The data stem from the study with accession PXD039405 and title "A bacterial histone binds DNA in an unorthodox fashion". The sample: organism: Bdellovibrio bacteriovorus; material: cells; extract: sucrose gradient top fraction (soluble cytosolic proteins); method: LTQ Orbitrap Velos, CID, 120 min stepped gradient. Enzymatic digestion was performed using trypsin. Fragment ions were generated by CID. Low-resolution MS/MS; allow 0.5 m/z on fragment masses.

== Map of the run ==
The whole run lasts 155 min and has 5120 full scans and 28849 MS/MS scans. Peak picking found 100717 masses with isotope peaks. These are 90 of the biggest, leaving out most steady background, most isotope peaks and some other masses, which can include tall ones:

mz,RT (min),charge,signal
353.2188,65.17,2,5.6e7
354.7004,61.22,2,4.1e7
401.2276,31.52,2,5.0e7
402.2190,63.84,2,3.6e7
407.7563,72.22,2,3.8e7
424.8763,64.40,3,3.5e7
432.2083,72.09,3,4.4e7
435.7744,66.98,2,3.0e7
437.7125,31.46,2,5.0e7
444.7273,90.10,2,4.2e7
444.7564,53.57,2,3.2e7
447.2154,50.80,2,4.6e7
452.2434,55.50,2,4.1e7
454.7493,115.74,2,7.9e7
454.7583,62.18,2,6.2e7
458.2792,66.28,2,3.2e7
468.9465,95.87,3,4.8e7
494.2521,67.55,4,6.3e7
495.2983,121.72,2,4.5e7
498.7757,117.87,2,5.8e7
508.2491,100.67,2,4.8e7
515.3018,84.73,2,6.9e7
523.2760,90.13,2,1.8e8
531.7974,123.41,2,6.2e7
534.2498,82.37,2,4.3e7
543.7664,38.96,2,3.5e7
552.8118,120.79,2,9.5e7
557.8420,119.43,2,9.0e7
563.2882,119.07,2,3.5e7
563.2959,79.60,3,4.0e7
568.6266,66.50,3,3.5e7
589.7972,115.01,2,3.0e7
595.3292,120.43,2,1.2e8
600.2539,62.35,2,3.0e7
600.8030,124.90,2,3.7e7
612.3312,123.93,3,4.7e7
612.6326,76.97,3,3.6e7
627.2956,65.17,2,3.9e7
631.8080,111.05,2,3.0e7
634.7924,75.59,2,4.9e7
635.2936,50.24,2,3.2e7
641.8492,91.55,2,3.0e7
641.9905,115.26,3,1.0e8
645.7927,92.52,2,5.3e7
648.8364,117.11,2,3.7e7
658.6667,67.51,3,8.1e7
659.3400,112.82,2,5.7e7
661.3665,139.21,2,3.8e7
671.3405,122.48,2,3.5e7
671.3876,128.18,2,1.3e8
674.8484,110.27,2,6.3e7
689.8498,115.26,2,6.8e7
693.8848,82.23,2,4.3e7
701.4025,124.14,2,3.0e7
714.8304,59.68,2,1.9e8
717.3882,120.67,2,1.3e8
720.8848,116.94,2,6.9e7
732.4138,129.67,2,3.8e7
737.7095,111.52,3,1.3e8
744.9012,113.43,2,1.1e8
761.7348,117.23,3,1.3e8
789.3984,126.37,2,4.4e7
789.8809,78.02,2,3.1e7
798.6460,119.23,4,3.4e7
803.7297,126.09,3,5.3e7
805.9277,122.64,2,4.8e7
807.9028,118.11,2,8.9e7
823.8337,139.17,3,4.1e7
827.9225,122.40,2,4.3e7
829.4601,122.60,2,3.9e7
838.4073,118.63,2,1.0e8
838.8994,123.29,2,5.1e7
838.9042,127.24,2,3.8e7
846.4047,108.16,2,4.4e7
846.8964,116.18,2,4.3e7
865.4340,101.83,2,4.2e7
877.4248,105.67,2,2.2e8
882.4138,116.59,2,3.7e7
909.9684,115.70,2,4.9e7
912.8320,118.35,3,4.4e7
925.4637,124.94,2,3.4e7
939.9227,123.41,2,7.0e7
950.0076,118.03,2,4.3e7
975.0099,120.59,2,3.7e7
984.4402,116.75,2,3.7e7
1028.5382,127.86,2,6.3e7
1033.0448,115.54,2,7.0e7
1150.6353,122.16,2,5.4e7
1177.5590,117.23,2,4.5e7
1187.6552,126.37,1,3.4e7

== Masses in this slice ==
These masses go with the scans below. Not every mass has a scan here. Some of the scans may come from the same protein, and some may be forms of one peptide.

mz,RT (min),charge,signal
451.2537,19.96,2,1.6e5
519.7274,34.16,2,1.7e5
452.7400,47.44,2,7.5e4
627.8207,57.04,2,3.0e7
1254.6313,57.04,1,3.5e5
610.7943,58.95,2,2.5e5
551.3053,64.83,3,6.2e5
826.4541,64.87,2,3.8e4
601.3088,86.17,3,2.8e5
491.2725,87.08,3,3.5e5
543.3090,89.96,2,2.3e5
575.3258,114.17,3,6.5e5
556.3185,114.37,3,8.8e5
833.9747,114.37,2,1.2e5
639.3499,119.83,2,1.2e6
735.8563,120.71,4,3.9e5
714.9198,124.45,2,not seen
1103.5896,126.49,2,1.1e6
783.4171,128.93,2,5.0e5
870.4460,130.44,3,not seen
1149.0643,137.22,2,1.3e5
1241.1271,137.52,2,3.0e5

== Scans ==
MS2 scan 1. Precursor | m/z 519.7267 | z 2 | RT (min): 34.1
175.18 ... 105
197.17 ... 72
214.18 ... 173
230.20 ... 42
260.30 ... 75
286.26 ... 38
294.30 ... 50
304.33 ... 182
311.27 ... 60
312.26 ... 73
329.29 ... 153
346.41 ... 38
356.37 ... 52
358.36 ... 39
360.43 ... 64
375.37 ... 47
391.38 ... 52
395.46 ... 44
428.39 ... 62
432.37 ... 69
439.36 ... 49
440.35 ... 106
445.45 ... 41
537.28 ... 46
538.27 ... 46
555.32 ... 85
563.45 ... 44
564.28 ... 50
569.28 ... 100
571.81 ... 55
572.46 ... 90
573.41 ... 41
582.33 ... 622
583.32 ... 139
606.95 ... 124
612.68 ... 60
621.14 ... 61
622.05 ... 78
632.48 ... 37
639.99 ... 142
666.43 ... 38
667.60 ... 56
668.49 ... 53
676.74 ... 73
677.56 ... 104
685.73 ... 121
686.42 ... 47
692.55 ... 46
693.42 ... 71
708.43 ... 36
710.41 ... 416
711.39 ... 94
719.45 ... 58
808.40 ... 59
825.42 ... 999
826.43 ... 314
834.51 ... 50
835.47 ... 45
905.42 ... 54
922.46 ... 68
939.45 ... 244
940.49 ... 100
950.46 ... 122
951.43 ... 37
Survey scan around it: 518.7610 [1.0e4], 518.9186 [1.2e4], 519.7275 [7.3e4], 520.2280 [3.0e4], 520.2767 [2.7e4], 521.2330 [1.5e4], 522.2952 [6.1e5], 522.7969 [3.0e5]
Peptide matches:
- VNDQDYER - 99%
Protein: ABC-type transport system, permease component (Bd0342, Q6MQW1)
Peaks accounted for: 175.18 = y1, 197.17 = b2-NH3, 214.18 = b2, 286.26 = y2-H2O, 304.33 = y2, 311.27 = b3-H2O, 312.26 = b3-NH3, 329.29 = b3, 439.36 = b4-H2O, 440.35 = b4-NH3, 555.32 = b5-NH3, 564.28 = y4-H2O, 582.33 = y4, 583.32 = y4 13C, 693.42 = y5-NH3, 710.41 = y5, 711.39 = y5 13C, 808.40 = y6-NH3, 825.42 = y6, 826.43 = y6 13C, 922.46 = y7-NH3, 939.45 = y7, 940.49 = y7 13C

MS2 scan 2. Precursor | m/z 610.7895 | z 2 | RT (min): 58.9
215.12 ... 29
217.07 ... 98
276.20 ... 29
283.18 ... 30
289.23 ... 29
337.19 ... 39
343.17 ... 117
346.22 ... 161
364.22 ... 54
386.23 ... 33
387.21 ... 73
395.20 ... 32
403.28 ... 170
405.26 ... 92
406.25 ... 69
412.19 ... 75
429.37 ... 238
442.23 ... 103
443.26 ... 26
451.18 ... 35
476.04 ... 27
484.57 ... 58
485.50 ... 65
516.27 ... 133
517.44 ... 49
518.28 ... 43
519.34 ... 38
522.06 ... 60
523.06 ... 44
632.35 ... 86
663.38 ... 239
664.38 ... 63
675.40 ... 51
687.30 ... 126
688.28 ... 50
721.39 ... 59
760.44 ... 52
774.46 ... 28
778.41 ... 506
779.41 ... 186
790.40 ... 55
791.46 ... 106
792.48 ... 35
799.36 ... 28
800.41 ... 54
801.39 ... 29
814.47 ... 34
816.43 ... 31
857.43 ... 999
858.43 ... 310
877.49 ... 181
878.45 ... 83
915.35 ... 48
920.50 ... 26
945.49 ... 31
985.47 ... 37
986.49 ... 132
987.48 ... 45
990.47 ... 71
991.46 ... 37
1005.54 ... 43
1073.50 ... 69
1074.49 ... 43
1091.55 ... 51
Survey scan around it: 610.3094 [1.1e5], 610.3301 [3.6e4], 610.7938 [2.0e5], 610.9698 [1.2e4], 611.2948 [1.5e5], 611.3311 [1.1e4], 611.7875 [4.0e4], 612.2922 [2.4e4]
Peptide matches:
- FSEPQNIEEK - 90%
Protein: Predicted permease YjgP/YjgQ family (Bd2471, Q6MKD0)
Peaks accounted for: 217.07 = b2-H2O, 276.20 = y2, 346.22 = b3-H2O, 364.22 = b3, 387.21 = y3-H2O, 405.26 = y3, 429.37 = y7++, 518.28 = y4, 632.35 = y5, 760.44 = y6, 799.36 = b7-NH3, 816.43 = b7, 857.43 = y7, 858.43 = y7 13C, 945.49 = b8, 986.49 = y8, 987.48 = y8 13C, 1073.50 = y9, 1074.49 = b9

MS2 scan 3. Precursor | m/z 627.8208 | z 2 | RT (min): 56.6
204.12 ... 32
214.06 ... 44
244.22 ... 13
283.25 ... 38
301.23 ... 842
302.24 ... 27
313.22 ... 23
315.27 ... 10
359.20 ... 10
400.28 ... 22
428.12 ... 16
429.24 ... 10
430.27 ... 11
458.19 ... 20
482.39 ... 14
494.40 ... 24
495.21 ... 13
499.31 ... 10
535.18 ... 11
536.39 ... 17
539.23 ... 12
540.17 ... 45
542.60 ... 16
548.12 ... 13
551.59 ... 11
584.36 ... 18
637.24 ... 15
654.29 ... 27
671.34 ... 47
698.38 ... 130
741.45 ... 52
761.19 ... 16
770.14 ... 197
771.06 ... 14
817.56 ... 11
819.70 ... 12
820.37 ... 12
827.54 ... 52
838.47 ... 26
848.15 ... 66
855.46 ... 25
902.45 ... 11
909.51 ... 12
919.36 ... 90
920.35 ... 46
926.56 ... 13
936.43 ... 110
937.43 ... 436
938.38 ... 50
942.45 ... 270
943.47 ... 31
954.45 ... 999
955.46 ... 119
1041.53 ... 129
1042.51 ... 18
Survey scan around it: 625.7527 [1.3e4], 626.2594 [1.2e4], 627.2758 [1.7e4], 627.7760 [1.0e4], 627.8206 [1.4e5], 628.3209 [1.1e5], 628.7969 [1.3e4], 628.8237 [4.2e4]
Peptide matches:
- VNVDENPSVPGK - 99%
Protein: Thioredoxin (B9G79_06925, A0A1Z3N778)
Peaks accounted for: 204.12 = y2, 214.06 = b2, 283.25 = y3-H2O, 301.23 = y3, 313.22 = b3, 400.28 = y4, 540.17 = b5-NH3, 654.29 = b6-NH3, 671.34 = b6, 698.38 = y7, 838.47 = b8-NH3, 855.46 = b8, 936.43 = b9-H2O, 937.43 = b9-NH3, 938.38 = b9-NH3 13C, 942.45 = y9, 943.47 = y9 13C, 954.45 = b9, 955.46 = b9 13C, 1041.53 = y10, 1042.51 = y10 13C

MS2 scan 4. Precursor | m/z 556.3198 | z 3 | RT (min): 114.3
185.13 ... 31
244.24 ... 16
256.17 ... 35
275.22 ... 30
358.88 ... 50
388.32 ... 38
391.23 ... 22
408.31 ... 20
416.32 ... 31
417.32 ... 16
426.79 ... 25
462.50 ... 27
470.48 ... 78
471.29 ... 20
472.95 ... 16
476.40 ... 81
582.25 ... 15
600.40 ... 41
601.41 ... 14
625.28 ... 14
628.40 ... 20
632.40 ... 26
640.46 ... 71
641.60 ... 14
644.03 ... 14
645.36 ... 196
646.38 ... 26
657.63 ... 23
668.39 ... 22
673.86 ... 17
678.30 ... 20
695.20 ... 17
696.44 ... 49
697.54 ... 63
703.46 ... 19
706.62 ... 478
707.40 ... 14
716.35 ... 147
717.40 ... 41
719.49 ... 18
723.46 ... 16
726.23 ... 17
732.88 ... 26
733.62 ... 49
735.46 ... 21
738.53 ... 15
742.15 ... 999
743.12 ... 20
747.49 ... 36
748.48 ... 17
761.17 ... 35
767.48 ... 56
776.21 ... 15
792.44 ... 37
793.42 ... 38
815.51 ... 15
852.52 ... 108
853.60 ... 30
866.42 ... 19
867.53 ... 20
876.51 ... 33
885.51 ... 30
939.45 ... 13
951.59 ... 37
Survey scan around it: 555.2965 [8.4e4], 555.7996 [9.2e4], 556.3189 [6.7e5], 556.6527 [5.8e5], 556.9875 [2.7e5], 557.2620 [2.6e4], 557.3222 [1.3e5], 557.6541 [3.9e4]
Peptide matches:
- ALAPKLEEVAQELGAK - 99%
Protein: Thioredoxin (B9G79_06925, A0A1Z3N778)
Peaks accounted for: 185.13 = b2, 256.17 = b3, 275.22 = y3, 388.32 = y4, 408.31 = y8++, 426.79 = b8++, 476.40 = b9++, 640.46 = b12++, 645.36 = y6, 646.38 = y6 13C, 706.62 = y13++, 716.35 = y7, 717.40 = y7 13C, 742.15 = y14++, 815.51 = y8, 852.52 = b8, 853.60 = b8 13C, 951.59 = b9

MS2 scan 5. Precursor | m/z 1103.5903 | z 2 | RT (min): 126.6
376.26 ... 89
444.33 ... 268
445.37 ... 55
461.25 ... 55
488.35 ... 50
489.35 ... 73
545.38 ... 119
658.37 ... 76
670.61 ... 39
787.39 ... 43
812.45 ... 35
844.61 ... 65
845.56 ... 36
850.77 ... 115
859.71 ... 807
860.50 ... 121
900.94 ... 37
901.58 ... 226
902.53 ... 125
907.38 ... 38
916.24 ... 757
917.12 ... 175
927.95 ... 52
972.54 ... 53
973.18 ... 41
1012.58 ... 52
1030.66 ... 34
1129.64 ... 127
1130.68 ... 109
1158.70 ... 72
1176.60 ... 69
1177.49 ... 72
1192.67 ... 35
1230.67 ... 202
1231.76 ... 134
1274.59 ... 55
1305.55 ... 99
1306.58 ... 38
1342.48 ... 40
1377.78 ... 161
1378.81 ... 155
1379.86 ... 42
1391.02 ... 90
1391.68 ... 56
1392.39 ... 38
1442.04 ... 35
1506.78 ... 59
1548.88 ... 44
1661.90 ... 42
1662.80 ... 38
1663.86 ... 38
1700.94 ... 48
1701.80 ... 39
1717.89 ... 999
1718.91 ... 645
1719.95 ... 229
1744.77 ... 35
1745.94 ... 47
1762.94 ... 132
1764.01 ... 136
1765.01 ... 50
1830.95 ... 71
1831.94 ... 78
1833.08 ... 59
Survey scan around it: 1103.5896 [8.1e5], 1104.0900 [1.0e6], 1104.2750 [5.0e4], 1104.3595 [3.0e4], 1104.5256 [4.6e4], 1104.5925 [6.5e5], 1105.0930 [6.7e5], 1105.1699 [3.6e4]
Peptide matches:
- YVILPNEFTVEGGELTPSLK - 99%
Protein: Long-chain fatty-acid-CoA ligase (Bd3149, Q6MIK6)
Peaks accounted for: 376.26 = b3, 444.33 = y4, 445.37 = y4 13C, 461.25 = a4, 489.35 = b4, 545.38 = y5, 658.37 = y6, 787.39 = y7, 812.45 = b7-NH3, 844.61 = y8, 845.56 = y8 13C, 859.71 = y16++, 901.58 = y9, 902.53 = y9 13C, 916.24 = y17++, 972.54 = y18++, 1012.58 = y10-H2O, 1030.66 = y10, 1129.64 = y11, 1130.68 = y11 13C, 1158.70 = b10-H2O, 1176.60 = b10, 1230.67 = y12, 1231.76 = y12 13C, 1305.55 = b11, 1306.58 = b11 13C, 1377.78 = y13, 1378.81 = y13 13C, 1391.68 = a13, 1506.78 = y14, 1548.88 = b14, 1661.90 = b15, 1662.80 = b15 13C, 1700.94 = y16-NH3, 1701.80 = y16-NH3 13C, 1717.89 = y16, 1718.91 = y16 13C, 1745.94 = b16-NH3, 1762.94 = b16, 1764.01 = b16 13C, 1830.95 = y17

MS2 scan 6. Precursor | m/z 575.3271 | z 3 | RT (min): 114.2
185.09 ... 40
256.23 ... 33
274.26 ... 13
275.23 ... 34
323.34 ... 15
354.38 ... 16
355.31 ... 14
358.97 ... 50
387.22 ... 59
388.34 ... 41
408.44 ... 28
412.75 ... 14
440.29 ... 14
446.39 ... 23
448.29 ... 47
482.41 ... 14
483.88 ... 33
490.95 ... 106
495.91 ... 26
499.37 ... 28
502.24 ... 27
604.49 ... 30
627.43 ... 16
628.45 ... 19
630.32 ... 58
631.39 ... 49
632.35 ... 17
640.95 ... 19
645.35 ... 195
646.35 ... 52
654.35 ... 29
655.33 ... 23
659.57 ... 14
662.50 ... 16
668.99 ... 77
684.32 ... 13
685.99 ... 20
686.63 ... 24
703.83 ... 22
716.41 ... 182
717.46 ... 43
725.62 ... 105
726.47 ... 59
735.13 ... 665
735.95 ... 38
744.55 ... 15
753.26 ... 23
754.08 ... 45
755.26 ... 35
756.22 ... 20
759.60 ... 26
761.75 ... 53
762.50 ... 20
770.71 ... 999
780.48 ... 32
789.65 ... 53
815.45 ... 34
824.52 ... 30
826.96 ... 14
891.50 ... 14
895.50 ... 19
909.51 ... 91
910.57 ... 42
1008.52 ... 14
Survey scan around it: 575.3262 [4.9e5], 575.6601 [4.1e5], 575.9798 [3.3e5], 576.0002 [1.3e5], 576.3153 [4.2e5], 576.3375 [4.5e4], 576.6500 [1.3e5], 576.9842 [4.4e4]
Compared with scan 4, this peptide measures about 57.02 Da heavier. Shared peaks include scan 4's b2, b3, y3, y6, y7, y8 and y8++. Shifted by that mass, divided by the ion's charge: that scan's b8 to 909.51, b9 to 1008.52, b12++ to 668.99, y13++ to 735.13, y14++ to 770.71.
Peptide matches:
- ALAPK[Carbamidomethyl]LEEVAQELGAK - 65%
- ALAPKLE[Carbamidomethyl]EVAQELGAK - 5%
The doubt is over which residue is modified.
Protein: Thioredoxin (B9G79_06925, A0A1Z3N778), if the peptide is right
Peaks accounted for (top candidate): 185.09 = b2, 256.23 = b3, 275.23 = y3, 408.44 = y8++, 499.37 = y5-H2O, 604.49 = b11++, 645.35 = y6, 646.35 = y6 13C, 668.99 = b12++, 716.41 = y7, 717.46 = y7 13C, 725.62 = b13++, 735.13 = y13++, 754.08 = b14++, 770.71 = y14++, 780.48 = b7, 789.65 = b15++, 815.45 = y8, 909.51 = b8, 910.57 = b8 13C, 1008.52 = b9

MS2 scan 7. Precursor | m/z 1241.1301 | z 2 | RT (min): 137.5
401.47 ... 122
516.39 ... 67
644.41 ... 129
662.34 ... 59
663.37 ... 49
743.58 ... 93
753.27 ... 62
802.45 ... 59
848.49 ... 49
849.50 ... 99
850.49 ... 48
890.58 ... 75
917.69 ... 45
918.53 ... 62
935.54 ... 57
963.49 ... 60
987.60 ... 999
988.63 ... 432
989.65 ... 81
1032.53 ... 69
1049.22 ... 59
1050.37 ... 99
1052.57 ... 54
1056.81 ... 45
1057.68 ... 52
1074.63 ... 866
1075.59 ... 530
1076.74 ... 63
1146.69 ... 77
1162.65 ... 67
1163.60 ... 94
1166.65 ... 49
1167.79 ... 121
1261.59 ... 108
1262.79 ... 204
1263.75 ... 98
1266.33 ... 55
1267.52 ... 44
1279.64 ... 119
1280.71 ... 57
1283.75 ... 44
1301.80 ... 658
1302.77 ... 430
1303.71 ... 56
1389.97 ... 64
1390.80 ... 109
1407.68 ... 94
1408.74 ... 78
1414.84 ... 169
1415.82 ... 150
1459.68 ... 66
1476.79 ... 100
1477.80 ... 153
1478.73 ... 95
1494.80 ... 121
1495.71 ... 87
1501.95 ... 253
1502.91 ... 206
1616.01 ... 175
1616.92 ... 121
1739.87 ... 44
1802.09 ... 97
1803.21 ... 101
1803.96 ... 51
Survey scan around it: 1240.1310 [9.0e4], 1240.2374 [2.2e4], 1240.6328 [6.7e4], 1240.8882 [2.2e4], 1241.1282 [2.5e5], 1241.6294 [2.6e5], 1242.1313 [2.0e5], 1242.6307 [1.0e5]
Peptide matches:
- QVSYSDWNSLVQSPFVQDLIR - 99%
Protein: Long-chain fatty-acid-CoA ligase (Bd3149, Q6MIK6)
Peaks accounted for: 401.47 = y3, 516.39 = y4, 644.41 = y5, 662.34 = b6-H2O, 743.58 = y6, 848.49 = b7-H2O, 849.50 = b7-NH3, 850.49 = b7-NH3 13C, 890.58 = y7, 963.49 = b8-NH3, 987.60 = y8, 988.63 = y8 13C, 1050.37 = b9-NH3, 1057.68 = y9-NH3, 1074.63 = y9, 1075.59 = y9 13C, 1162.65 = b10-H2O, 1163.60 = b10-NH3, 1261.59 = b11-H2O, 1279.64 = b11, 1280.71 = b11 13C, 1283.75 = y11-H2O, 1301.80 = y11, 1302.77 = y11 13C, 1407.68 = b12, 1408.74 = b12 13C, 1414.84 = y12, 1415.82 = y12 13C, 1476.79 = b13-H2O, 1477.80 = b13-NH3, 1478.73 = b13-NH3 13C, 1494.80 = b13, 1495.71 = b13 13C, 1501.95 = y13, 1502.91 = y13 13C, 1616.01 = y14, 1616.92 = y14 13C, 1802.09 = y15, 1803.21 = y15 13C

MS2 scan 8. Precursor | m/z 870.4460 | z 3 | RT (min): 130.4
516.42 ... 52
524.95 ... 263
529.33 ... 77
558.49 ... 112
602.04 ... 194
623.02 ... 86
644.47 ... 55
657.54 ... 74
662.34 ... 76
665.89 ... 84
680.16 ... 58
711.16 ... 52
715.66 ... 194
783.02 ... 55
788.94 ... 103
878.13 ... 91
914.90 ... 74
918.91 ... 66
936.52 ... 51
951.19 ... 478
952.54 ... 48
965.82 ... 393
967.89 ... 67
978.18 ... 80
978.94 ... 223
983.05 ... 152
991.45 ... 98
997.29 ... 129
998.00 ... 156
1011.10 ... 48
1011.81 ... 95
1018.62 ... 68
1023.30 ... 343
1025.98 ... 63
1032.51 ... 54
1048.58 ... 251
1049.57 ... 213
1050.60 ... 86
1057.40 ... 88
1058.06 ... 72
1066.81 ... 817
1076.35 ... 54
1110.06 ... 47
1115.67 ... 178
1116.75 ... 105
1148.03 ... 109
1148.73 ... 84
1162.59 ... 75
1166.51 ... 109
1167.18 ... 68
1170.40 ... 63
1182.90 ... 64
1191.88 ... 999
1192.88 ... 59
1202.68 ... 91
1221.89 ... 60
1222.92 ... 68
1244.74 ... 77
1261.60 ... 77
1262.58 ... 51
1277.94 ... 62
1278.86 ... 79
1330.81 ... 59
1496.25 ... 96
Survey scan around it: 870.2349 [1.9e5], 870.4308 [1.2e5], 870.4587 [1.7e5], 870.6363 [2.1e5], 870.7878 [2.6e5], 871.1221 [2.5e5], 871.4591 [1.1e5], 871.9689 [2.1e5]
Compared with scan 7, the neutral mass is about 128.07 Da heavier. Shifted by that mass: that scan's y3 to 529.33 (y4 here), y4 to 644.47 (y5 here), y7 to 1018.62 (y8 here), y8 to 1115.67 (y9 here), y9 to 1202.68 (y10 here).
Peptide matches:
- QVSYSDWNSLVQSPFVQDLIRK - 99%
Protein: Long-chain fatty-acid-CoA ligase (Bd3149, Q6MIK6)
Peaks accounted for: 529.33 = y4, 558.49 = y9++, 602.04 = y10++, 644.47 = y5, 662.34 = b6-H2O, 665.89 = y11++, 680.16 = b6, 715.66 = y12++, 965.82 = y16++, 1018.62 = y8, 1023.30 = y17++, 1066.81 = y18++, 1115.67 = y9, 1116.75 = y9 13C, 1148.03 = y19++, 1162.59 = b10-H2O, 1191.88 = y20++, 1202.68 = y10, 1261.60 = b11-H2O, 1330.81 = y11

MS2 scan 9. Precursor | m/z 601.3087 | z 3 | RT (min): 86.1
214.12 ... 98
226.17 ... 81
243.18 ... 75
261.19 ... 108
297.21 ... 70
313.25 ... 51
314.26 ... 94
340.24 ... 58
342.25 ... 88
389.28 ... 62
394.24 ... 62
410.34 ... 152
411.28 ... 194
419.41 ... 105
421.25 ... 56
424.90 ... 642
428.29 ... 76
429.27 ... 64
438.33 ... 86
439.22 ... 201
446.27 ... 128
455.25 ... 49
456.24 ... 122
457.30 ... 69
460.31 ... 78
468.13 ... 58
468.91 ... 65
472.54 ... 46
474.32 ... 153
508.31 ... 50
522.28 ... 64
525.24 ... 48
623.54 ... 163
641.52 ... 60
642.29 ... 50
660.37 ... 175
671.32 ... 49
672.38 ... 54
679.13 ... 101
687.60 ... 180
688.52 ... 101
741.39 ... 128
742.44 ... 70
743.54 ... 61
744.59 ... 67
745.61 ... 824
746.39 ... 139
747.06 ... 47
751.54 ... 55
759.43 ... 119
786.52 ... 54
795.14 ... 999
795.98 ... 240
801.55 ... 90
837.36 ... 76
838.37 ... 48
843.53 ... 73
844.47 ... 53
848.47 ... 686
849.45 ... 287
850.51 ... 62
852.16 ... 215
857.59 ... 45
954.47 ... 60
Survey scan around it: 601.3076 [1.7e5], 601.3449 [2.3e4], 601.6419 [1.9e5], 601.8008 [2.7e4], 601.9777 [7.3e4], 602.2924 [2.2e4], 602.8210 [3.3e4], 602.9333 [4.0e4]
Relative to scan 3, this peptide measures about 547.28 Da heavier. Recurring here: that scan's b2, b3, b6 and b9. Shifted by that mass: scan 3's y2 to 751.54 (y6 here), y3 to 848.47 (y7 here).
Peptide matches:
- VNVDENPSVPGK[Carboxymethyl]YGIR - 70%
Protein: Thioredoxin (B9G79_06925, A0A1Z3N778), if the peptide is right
Peaks accounted for: 214.12 = b2, 313.25 = b3, 411.28 = b4-NH3, 419.41 = b8-H2O++, 424.90 = y7++, 474.32 = y8++, 508.31 = y4, 623.54 = y11++, 671.32 = b6, 745.61 = y13++, 751.54 = y6, 795.14 = y14++, 837.36 = b8-H2O, 848.47 = y7, 849.45 = y7 13C, 852.16 = y15++, 954.47 = b9

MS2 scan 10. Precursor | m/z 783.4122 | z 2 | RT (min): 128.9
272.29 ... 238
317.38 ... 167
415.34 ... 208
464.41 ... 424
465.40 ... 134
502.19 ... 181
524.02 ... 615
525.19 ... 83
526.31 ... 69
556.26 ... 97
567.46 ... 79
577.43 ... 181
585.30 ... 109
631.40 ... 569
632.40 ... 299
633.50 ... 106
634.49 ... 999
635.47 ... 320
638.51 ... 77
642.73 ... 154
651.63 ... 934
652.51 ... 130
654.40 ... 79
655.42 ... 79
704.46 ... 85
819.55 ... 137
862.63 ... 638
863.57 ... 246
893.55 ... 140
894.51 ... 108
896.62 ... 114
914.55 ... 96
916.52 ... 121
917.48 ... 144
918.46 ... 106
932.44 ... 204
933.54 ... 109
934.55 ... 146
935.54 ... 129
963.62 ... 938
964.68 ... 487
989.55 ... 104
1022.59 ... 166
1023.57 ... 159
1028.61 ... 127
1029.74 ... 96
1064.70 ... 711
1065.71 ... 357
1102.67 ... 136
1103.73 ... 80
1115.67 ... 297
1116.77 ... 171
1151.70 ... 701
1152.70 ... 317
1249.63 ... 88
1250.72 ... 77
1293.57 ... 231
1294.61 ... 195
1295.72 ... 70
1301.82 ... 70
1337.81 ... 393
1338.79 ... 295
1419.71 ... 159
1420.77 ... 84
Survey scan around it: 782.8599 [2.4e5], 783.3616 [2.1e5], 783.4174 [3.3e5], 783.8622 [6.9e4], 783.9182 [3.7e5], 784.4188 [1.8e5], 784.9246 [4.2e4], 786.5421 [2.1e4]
Peptide matches:
- VEWSTTDLGIFGIK - 99%
Protein: Long-chain fatty-acid-CoA ligase (Bd3149, Q6MIK6)
Peaks accounted for: 317.38 = y3, 415.34 = b3, 464.41 = y4, 465.40 = y4 13C, 502.19 = b4, 524.02 = y10-H2O++, 567.46 = y11-H2O++, 577.43 = y5, 585.30 = b5-H2O, 634.49 = y6, 635.47 = y6 13C, 704.46 = b6, 819.55 = b7, 862.63 = y8, 863.57 = y8 13C, 914.55 = b8-H2O, 932.44 = b8, 933.54 = b8 13C, 963.62 = y9, 964.68 = y9 13C, 989.55 = b9, 1064.70 = y10, 1065.71 = y10 13C, 1102.67 = b10, 1103.73 = b10 13C, 1151.70 = y11, 1152.70 = y11 13C, 1249.63 = b11, 1250.72 = b11 13C, 1337.81 = y12, 1338.79 = y12 13C, 1419.71 = b13, 1420.77 = b13 13C

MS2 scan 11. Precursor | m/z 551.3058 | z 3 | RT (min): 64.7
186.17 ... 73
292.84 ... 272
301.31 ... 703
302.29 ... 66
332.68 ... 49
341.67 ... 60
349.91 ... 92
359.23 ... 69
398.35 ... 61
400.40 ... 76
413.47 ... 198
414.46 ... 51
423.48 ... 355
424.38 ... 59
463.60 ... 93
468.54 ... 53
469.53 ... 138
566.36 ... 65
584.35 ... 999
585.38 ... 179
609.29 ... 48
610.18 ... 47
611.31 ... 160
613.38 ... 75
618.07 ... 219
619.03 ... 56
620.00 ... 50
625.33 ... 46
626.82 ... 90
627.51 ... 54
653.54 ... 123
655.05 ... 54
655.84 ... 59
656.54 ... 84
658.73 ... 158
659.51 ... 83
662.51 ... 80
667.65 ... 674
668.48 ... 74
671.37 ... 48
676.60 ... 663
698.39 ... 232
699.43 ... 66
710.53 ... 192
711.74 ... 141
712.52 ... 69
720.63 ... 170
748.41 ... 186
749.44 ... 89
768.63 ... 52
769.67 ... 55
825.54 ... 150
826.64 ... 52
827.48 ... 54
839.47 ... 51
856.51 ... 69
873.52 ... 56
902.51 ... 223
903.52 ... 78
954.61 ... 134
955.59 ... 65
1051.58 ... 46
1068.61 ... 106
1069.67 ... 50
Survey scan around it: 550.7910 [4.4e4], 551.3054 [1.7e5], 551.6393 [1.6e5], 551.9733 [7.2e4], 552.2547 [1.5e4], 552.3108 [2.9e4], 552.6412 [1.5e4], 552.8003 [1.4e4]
Relative to scan 3, the neutral mass is about 397.27 Da heavier. Recurring here: scan 3's y3, y4 and y7. Moved by the same mass: that scan's b2 to 611.31 (b5 here), b3 to 710.53 (b6 here), b6 to 1068.61 (b9 here).
Peptide matches:
- IVK[Carbamidomethyl]VNVDENPSVPGK - 85%
Protein: Thioredoxin (B9G79_06925, A0A1Z3N778)
Peaks accounted for: 186.17 = y2-H2O, 292.84 = y6++, 301.31 = y3, 349.91 = y7++, 398.35 = b3, 400.40 = y4, 413.47 = b7++, 566.36 = y6-H2O, 584.35 = y6, 585.38 = y6 13C, 611.31 = b5, 618.07 = b11-H2O++, 626.82 = b11++, 667.65 = b12-H2O++, 676.60 = b12++, 698.39 = y7, 699.43 = y7 13C, 710.53 = b6, 720.63 = y13++, 825.54 = b7, 826.64 = b7 13C, 827.48 = y8, 954.61 = b8, 955.59 = b8 13C, 1051.58 = b9-NH3, 1068.61 = b9, 1069.67 = b9 13C

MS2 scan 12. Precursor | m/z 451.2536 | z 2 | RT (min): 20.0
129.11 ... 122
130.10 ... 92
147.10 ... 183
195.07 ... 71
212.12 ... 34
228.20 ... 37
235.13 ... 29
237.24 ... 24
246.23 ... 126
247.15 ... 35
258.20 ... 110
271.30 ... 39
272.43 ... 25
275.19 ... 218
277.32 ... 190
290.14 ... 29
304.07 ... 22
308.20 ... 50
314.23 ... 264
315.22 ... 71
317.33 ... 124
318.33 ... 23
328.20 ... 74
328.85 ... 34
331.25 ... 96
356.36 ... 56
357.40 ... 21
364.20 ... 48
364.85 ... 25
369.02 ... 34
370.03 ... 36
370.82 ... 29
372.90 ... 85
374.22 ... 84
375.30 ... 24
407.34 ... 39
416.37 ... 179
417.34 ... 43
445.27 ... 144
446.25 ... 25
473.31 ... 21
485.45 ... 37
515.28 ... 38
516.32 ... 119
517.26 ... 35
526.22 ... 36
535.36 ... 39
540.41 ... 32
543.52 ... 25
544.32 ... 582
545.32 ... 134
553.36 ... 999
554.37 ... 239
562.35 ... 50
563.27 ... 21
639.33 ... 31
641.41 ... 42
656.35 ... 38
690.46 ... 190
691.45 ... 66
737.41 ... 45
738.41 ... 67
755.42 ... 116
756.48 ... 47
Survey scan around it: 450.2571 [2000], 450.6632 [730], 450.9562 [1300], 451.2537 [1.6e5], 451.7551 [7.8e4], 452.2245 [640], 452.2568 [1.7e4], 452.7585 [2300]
Peptide matches:
- NPHHVAVK - 99%
Protein: Long-chain fatty-acid-CoA ligase (Bd3149, Q6MIK6)
Peaks accounted for: 129.11 = y1-H2O, 147.10 = y1, 195.07 = b2-NH3, 212.12 = b2, 228.20 = y2-H2O, 246.23 = y2, 277.32 = y5++, 317.33 = y3, 331.25 = b3-H2O, 416.37 = y4, 417.34 = y4 13C, 553.36 = y5, 554.37 = y5 13C, 639.33 = b6-NH3, 656.35 = b6, 690.46 = y6, 691.45 = y6 13C, 737.41 = b7-H2O, 738.41 = b7-NH3, 755.42 = b7, 756.48 = b7 13C

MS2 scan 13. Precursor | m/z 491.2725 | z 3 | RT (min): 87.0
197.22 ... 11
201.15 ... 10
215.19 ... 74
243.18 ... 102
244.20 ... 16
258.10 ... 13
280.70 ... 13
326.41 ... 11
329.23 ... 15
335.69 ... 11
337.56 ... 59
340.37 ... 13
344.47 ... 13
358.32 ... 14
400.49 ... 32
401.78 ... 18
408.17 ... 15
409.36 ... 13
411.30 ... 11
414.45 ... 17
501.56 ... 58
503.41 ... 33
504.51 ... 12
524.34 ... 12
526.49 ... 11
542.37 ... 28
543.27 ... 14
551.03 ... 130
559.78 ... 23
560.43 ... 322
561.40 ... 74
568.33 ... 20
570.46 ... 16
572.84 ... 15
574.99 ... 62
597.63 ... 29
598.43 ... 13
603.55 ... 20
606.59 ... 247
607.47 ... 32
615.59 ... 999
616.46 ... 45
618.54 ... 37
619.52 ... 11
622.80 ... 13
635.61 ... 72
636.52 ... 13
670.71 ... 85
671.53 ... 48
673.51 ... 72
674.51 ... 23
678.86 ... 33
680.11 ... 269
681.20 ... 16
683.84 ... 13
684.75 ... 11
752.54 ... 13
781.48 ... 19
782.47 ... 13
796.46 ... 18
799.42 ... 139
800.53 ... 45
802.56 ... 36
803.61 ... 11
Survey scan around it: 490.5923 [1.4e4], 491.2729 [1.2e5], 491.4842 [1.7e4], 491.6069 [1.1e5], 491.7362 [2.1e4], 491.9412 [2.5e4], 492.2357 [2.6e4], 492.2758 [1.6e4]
Peptide matches:
- LEEVAQELGQ[Deamidated]KVK - 95%
Protein: a variant or close relative of Thioredoxin (B9G79_06925, A0A1Z3N778)
Peaks accounted for: 215.19 = a2, 243.18 = b2, 337.56 = y6++, 400.49 = b7++, 501.56 = y9++, 503.41 = y4, 504.51 = y4 13C, 551.03 = y10++, 560.43 = y5, 561.40 = y5 13C, 606.59 = y11-H2O++, 615.59 = y11++, 673.51 = y6, 674.51 = y6 13C, 680.11 = y12++, 799.42 = b7, 800.53 = b7 13C, 802.56 = y7, 803.61 = y7 13C

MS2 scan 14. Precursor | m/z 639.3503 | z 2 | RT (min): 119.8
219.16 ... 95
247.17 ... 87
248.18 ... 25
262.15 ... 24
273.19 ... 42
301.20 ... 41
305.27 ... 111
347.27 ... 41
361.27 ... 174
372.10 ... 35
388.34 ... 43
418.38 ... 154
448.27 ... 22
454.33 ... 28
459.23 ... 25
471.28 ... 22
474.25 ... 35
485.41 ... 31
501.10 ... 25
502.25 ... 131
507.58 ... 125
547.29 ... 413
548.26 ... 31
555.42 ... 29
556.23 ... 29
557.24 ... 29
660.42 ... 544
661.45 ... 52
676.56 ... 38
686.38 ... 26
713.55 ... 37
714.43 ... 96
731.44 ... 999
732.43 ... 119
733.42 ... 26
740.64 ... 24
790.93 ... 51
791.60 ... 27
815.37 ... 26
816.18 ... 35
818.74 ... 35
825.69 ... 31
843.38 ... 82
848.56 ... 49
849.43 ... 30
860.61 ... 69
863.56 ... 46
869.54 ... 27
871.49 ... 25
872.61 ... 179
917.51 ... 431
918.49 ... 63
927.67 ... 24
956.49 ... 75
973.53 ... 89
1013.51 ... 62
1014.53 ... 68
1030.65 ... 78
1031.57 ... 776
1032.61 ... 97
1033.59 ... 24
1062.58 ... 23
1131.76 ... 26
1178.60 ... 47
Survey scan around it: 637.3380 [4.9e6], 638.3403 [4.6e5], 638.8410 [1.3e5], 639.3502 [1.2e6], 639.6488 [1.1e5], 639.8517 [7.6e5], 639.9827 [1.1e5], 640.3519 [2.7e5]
Peptide matches:
- VFNWALEIGTK - 99%
Protein: Long-chain fatty-acid-CoA ligase (Bd3149, Q6MIK6)
Peaks accounted for: 219.16 = a2, 247.17 = b2, 248.18 = y2, 305.27 = y3, 361.27 = b3, 418.38 = y4, 459.23 = y8++, 507.58 = y9-H2O++, 547.29 = y5 or b4, 660.42 = y6, 661.45 = y6 13C, 714.43 = b6-NH3 or y7-NH3, 731.44 = y7, 732.43 = y7 13C, 843.38 = b7-NH3, 917.51 = y8, 918.49 = y8 13C, 956.49 = b8-NH3, 973.53 = b8, 1014.53 = y9-NH3, 1030.65 = b9, 1031.57 = y9, 1032.61 = y9 13C, 1131.76 = b10, 1178.60 = y10

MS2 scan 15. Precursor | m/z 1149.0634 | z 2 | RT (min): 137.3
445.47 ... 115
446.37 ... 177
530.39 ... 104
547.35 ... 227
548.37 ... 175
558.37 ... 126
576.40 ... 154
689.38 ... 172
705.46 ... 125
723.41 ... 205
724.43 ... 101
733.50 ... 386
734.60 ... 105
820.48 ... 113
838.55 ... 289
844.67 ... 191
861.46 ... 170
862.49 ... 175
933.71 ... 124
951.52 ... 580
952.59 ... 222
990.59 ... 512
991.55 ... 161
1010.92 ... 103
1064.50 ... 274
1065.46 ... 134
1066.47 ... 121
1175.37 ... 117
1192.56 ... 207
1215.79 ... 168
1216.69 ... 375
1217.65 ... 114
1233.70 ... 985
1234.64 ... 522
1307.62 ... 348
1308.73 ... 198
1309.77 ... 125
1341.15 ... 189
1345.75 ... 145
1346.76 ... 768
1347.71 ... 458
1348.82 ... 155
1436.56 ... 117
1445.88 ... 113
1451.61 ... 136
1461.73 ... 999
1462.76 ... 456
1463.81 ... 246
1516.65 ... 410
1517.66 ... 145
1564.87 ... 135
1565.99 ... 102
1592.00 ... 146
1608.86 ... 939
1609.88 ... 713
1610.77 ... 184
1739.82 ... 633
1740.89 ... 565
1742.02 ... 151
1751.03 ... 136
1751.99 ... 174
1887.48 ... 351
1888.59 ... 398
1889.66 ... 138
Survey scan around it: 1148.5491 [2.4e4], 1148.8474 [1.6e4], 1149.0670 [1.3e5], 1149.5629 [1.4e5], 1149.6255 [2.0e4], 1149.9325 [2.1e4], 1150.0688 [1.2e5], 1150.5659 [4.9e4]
Peptide matches:
- IPSLFMFDIQDEQWTGLEK - 99%
Protein: ABC-type transport system, permease component (Bd0342, Q6MQW1)
Peaks accounted for: 446.37 = y4, 530.39 = a5 or y5-NH3, 547.35 = y5, 558.37 = b5, 689.38 = b6, 733.50 = y6, 734.60 = y6 13C, 861.46 = y7, 951.52 = b8, 952.59 = b8 13C, 990.59 = y8, 991.55 = y8 13C, 1064.50 = b9, 1065.46 = b9 13C, 1192.56 = b10, 1233.70 = y10, 1234.64 = y10 13C, 1307.62 = b11, 1308.73 = b11 13C, 1346.76 = y11, 1347.71 = y11 13C, 1436.56 = b12, 1461.73 = y12, 1462.76 = y12 13C, 1564.87 = b13, 1565.99 = b13 13C, 1608.86 = y13, 1609.88 = y13 13C, 1739.82 = y14, 1740.89 = y14 13C, 1751.03 = b14, 1751.99 = b14 13C

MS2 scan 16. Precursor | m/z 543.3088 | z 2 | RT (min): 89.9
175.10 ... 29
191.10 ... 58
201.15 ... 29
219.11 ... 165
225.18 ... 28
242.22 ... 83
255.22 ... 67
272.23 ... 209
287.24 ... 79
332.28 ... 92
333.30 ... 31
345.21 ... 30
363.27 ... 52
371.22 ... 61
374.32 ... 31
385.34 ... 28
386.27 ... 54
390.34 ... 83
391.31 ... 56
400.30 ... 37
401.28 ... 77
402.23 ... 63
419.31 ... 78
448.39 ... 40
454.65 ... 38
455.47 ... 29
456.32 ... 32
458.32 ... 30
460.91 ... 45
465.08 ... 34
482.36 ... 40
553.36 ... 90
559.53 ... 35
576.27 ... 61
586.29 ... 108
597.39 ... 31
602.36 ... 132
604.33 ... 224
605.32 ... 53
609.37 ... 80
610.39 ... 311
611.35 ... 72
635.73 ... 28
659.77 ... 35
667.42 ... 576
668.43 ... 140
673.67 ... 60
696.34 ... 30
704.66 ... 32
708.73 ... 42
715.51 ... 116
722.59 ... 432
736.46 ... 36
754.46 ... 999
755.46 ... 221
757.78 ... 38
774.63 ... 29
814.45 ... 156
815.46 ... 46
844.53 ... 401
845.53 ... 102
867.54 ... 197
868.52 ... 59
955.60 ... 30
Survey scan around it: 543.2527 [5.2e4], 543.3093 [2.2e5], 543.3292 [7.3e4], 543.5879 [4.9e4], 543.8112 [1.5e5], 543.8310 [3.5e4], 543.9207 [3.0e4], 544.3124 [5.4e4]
Peptide matches:
- FAISGGAPIPR - 99%
Protein: Long-chain fatty-acid-CoA ligase (Bd3149, Q6MIK6)
Peaks accounted for: 175.10 = y1, 191.10 = a2, 201.15 = b2-H2O, 219.11 = b2, 255.22 = y2-NH3, 272.23 = y2, 332.28 = b3, 385.34 = y3, 401.28 = b4-H2O, 419.31 = b4, 458.32 = b5-H2O, 482.36 = y4, 553.36 = y5, 586.29 = b7-H2O, 604.33 = b7, 605.32 = b7 13C, 610.39 = y6, 611.35 = y6 13C, 667.42 = y7, 668.43 = y7 13C, 736.46 = y8-H2O, 754.46 = y8, 755.46 = y8 13C, 814.45 = b9, 815.46 = b9 13C, 867.54 = y9, 868.52 = y9 13C

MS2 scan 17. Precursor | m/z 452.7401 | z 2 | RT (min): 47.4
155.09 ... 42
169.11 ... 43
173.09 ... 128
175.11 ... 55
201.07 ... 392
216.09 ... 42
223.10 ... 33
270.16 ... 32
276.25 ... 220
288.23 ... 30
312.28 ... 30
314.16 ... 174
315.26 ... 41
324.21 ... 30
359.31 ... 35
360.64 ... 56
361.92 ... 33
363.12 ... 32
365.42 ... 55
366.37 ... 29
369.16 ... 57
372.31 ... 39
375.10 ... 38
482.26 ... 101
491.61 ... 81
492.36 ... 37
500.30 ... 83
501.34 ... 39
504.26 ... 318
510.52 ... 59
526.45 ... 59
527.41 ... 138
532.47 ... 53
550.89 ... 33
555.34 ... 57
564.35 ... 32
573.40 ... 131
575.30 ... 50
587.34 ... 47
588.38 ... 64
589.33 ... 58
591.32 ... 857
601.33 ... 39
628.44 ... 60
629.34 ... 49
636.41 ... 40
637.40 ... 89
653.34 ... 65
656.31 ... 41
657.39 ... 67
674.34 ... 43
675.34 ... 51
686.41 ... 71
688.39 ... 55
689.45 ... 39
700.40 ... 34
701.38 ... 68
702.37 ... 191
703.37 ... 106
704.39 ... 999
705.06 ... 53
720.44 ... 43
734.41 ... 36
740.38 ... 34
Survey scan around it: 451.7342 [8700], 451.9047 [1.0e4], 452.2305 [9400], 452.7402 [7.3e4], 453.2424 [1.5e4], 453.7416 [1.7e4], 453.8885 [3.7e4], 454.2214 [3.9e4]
Peptide matches:
- AELSVETR - 99%
Protein: ABC-type transport system, permease component (Bd0342, Q6MQW1)
Peaks accounted for: 173.09 = a2, 175.11 = y1, 201.07 = b2, 276.25 = y2, 314.16 = b3, 482.26 = b5-H2O, 500.30 = b5, 504.26 = y4, 591.32 = y5, 629.34 = b6, 686.41 = y6-H2O, 702.37 = a7, 704.39 = y6

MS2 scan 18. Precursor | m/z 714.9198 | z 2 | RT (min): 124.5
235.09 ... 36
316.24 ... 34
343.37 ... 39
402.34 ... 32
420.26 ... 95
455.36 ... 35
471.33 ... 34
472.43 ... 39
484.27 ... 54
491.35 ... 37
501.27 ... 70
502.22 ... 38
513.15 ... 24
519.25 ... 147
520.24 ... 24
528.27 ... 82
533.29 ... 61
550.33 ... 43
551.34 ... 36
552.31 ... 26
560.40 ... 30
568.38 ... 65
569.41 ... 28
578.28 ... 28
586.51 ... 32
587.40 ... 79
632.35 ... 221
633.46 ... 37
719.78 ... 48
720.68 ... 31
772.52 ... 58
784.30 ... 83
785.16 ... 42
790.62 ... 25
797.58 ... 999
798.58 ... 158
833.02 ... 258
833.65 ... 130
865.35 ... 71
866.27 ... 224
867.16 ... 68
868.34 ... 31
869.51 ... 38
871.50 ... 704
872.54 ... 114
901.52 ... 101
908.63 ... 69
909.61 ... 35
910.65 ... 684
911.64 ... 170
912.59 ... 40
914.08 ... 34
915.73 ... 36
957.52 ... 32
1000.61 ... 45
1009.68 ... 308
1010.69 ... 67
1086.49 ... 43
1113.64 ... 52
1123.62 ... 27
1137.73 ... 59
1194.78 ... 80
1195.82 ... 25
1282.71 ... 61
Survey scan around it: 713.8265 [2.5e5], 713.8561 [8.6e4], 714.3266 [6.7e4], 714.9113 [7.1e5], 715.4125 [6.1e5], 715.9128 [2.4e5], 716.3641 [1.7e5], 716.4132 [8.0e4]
Peptide matches:
- M[Oxidation]SGQVLPLDLLVK - 90%
Protein: Long-chain fatty-acid-CoA ligase (Bd3149, Q6MIK6)
Peaks accounted for: 235.09 = b2, 420.26 = b4, 455.36 = y4-NH3, 472.43 = y4, 491.35 = a5, 501.27 = b5-H2O, 519.25 = b5, 520.24 = b5 13C, 587.40 = y5, 632.35 = b6, 633.46 = b6 13C, 797.58 = y7, 798.58 = y7 13C, 910.65 = y8, 911.64 = y8 13C, 957.52 = b9, 1009.68 = y9, 1010.69 = y9 13C, 1137.73 = y10, 1194.78 = y11, 1195.82 = y11 13C, 1282.71 = b12

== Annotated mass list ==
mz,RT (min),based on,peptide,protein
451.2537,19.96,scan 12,NPHHVAVK,Long-chain fatty-acid-CoA ligase (Q6MIK6)
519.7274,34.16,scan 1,VNDQDYER,"ABC-type transport system, permease component (Q6MQW1)"
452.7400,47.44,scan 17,AELSVETR,"ABC-type transport system, permease component (Q6MQW1)"
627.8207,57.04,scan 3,VNVDENPSVPGK,Thioredoxin (A0A1Z3N778)
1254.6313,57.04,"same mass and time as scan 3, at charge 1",VNVDENPSVPGK,Thioredoxin (A0A1Z3N778)
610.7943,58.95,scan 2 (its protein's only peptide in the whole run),FSEPQNIEEK,Predicted permease YjgP/YjgQ family (Q6MKD0) (rests on one peptide)
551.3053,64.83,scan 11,IVK[Carbamidomethyl]VNVDENPSVPGK,Thioredoxin (A0A1Z3N778)
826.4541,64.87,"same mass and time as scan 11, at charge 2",IVK[Carbamidomethyl]VNVDENPSVPGK,Thioredoxin (A0A1Z3N778)
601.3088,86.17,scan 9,VNVDENPSVPGK[Carboxymethyl]YGIR (uncertain),"Thioredoxin (A0A1Z3N778), if the peptide is right"
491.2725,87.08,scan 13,LEEVAQELGQ[Deamidated]KVK,a variant or close relative of Thioredoxin (A0A1Z3N778)
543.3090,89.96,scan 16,FAISGGAPIPR,Long-chain fatty-acid-CoA ligase (Q6MIK6)
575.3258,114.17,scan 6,ALAPK[Carbamidomethyl]LEEVAQELGAK (uncertain),"Thioredoxin (A0A1Z3N778), if the peptide is right"
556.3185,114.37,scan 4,ALAPKLEEVAQELGAK,Thioredoxin (A0A1Z3N778)
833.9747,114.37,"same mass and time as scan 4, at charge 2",ALAPKLEEVAQELGAK,Thioredoxin (A0A1Z3N778)
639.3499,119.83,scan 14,VFNWALEIGTK,Long-chain fatty-acid-CoA ligase (Q6MIK6)
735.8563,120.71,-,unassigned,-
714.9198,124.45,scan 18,M[Oxidation]SGQVLPLDLLVK,Long-chain fatty-acid-CoA ligase (Q6MIK6)
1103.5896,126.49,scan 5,YVILPNEFTVEGGELTPSLK,Long-chain fatty-acid-CoA ligase (Q6MIK6)
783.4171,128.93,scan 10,VEWSTTDLGIFGIK,Long-chain fatty-acid-CoA ligase (Q6MIK6)
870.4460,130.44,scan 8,QVSYSDWNSLVQSPFVQDLIRK,Long-chain fatty-acid-CoA ligase (Q6MIK6)
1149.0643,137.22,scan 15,IPSLFMFDIQDEQWTGLEK,"ABC-type transport system, permease component (Q6MQW1)"
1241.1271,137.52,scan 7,QVSYSDWNSLVQSPFVQDLIR,Long-chain fatty-acid-CoA ligase (Q6MIK6)

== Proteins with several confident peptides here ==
- Scans 1, 15 and 17: 3 peptides of ABC-type transport system, permease component (Bd0342, Q6MQW1). These scans cover residues 509-527, 550-557 and 612-619 of its 849 residues.
- Scans 3, 4, 11 and 13: 4 peptides of Thioredoxin (B9G79_06925, A0A1Z3N778) or of its close relatives. Scans 6 and 9 may belong here too.
- Scans 5, 7, 8, 10, 12, 14, 16 and 18: 8 peptides of Long-chain fatty-acid-CoA ligase (Bd3149, Q6MIK6). These scans cover residues 18-25, 70-83, 294-304, 310-322, 344-354, 516-537 and 555-574 of its 593 residues.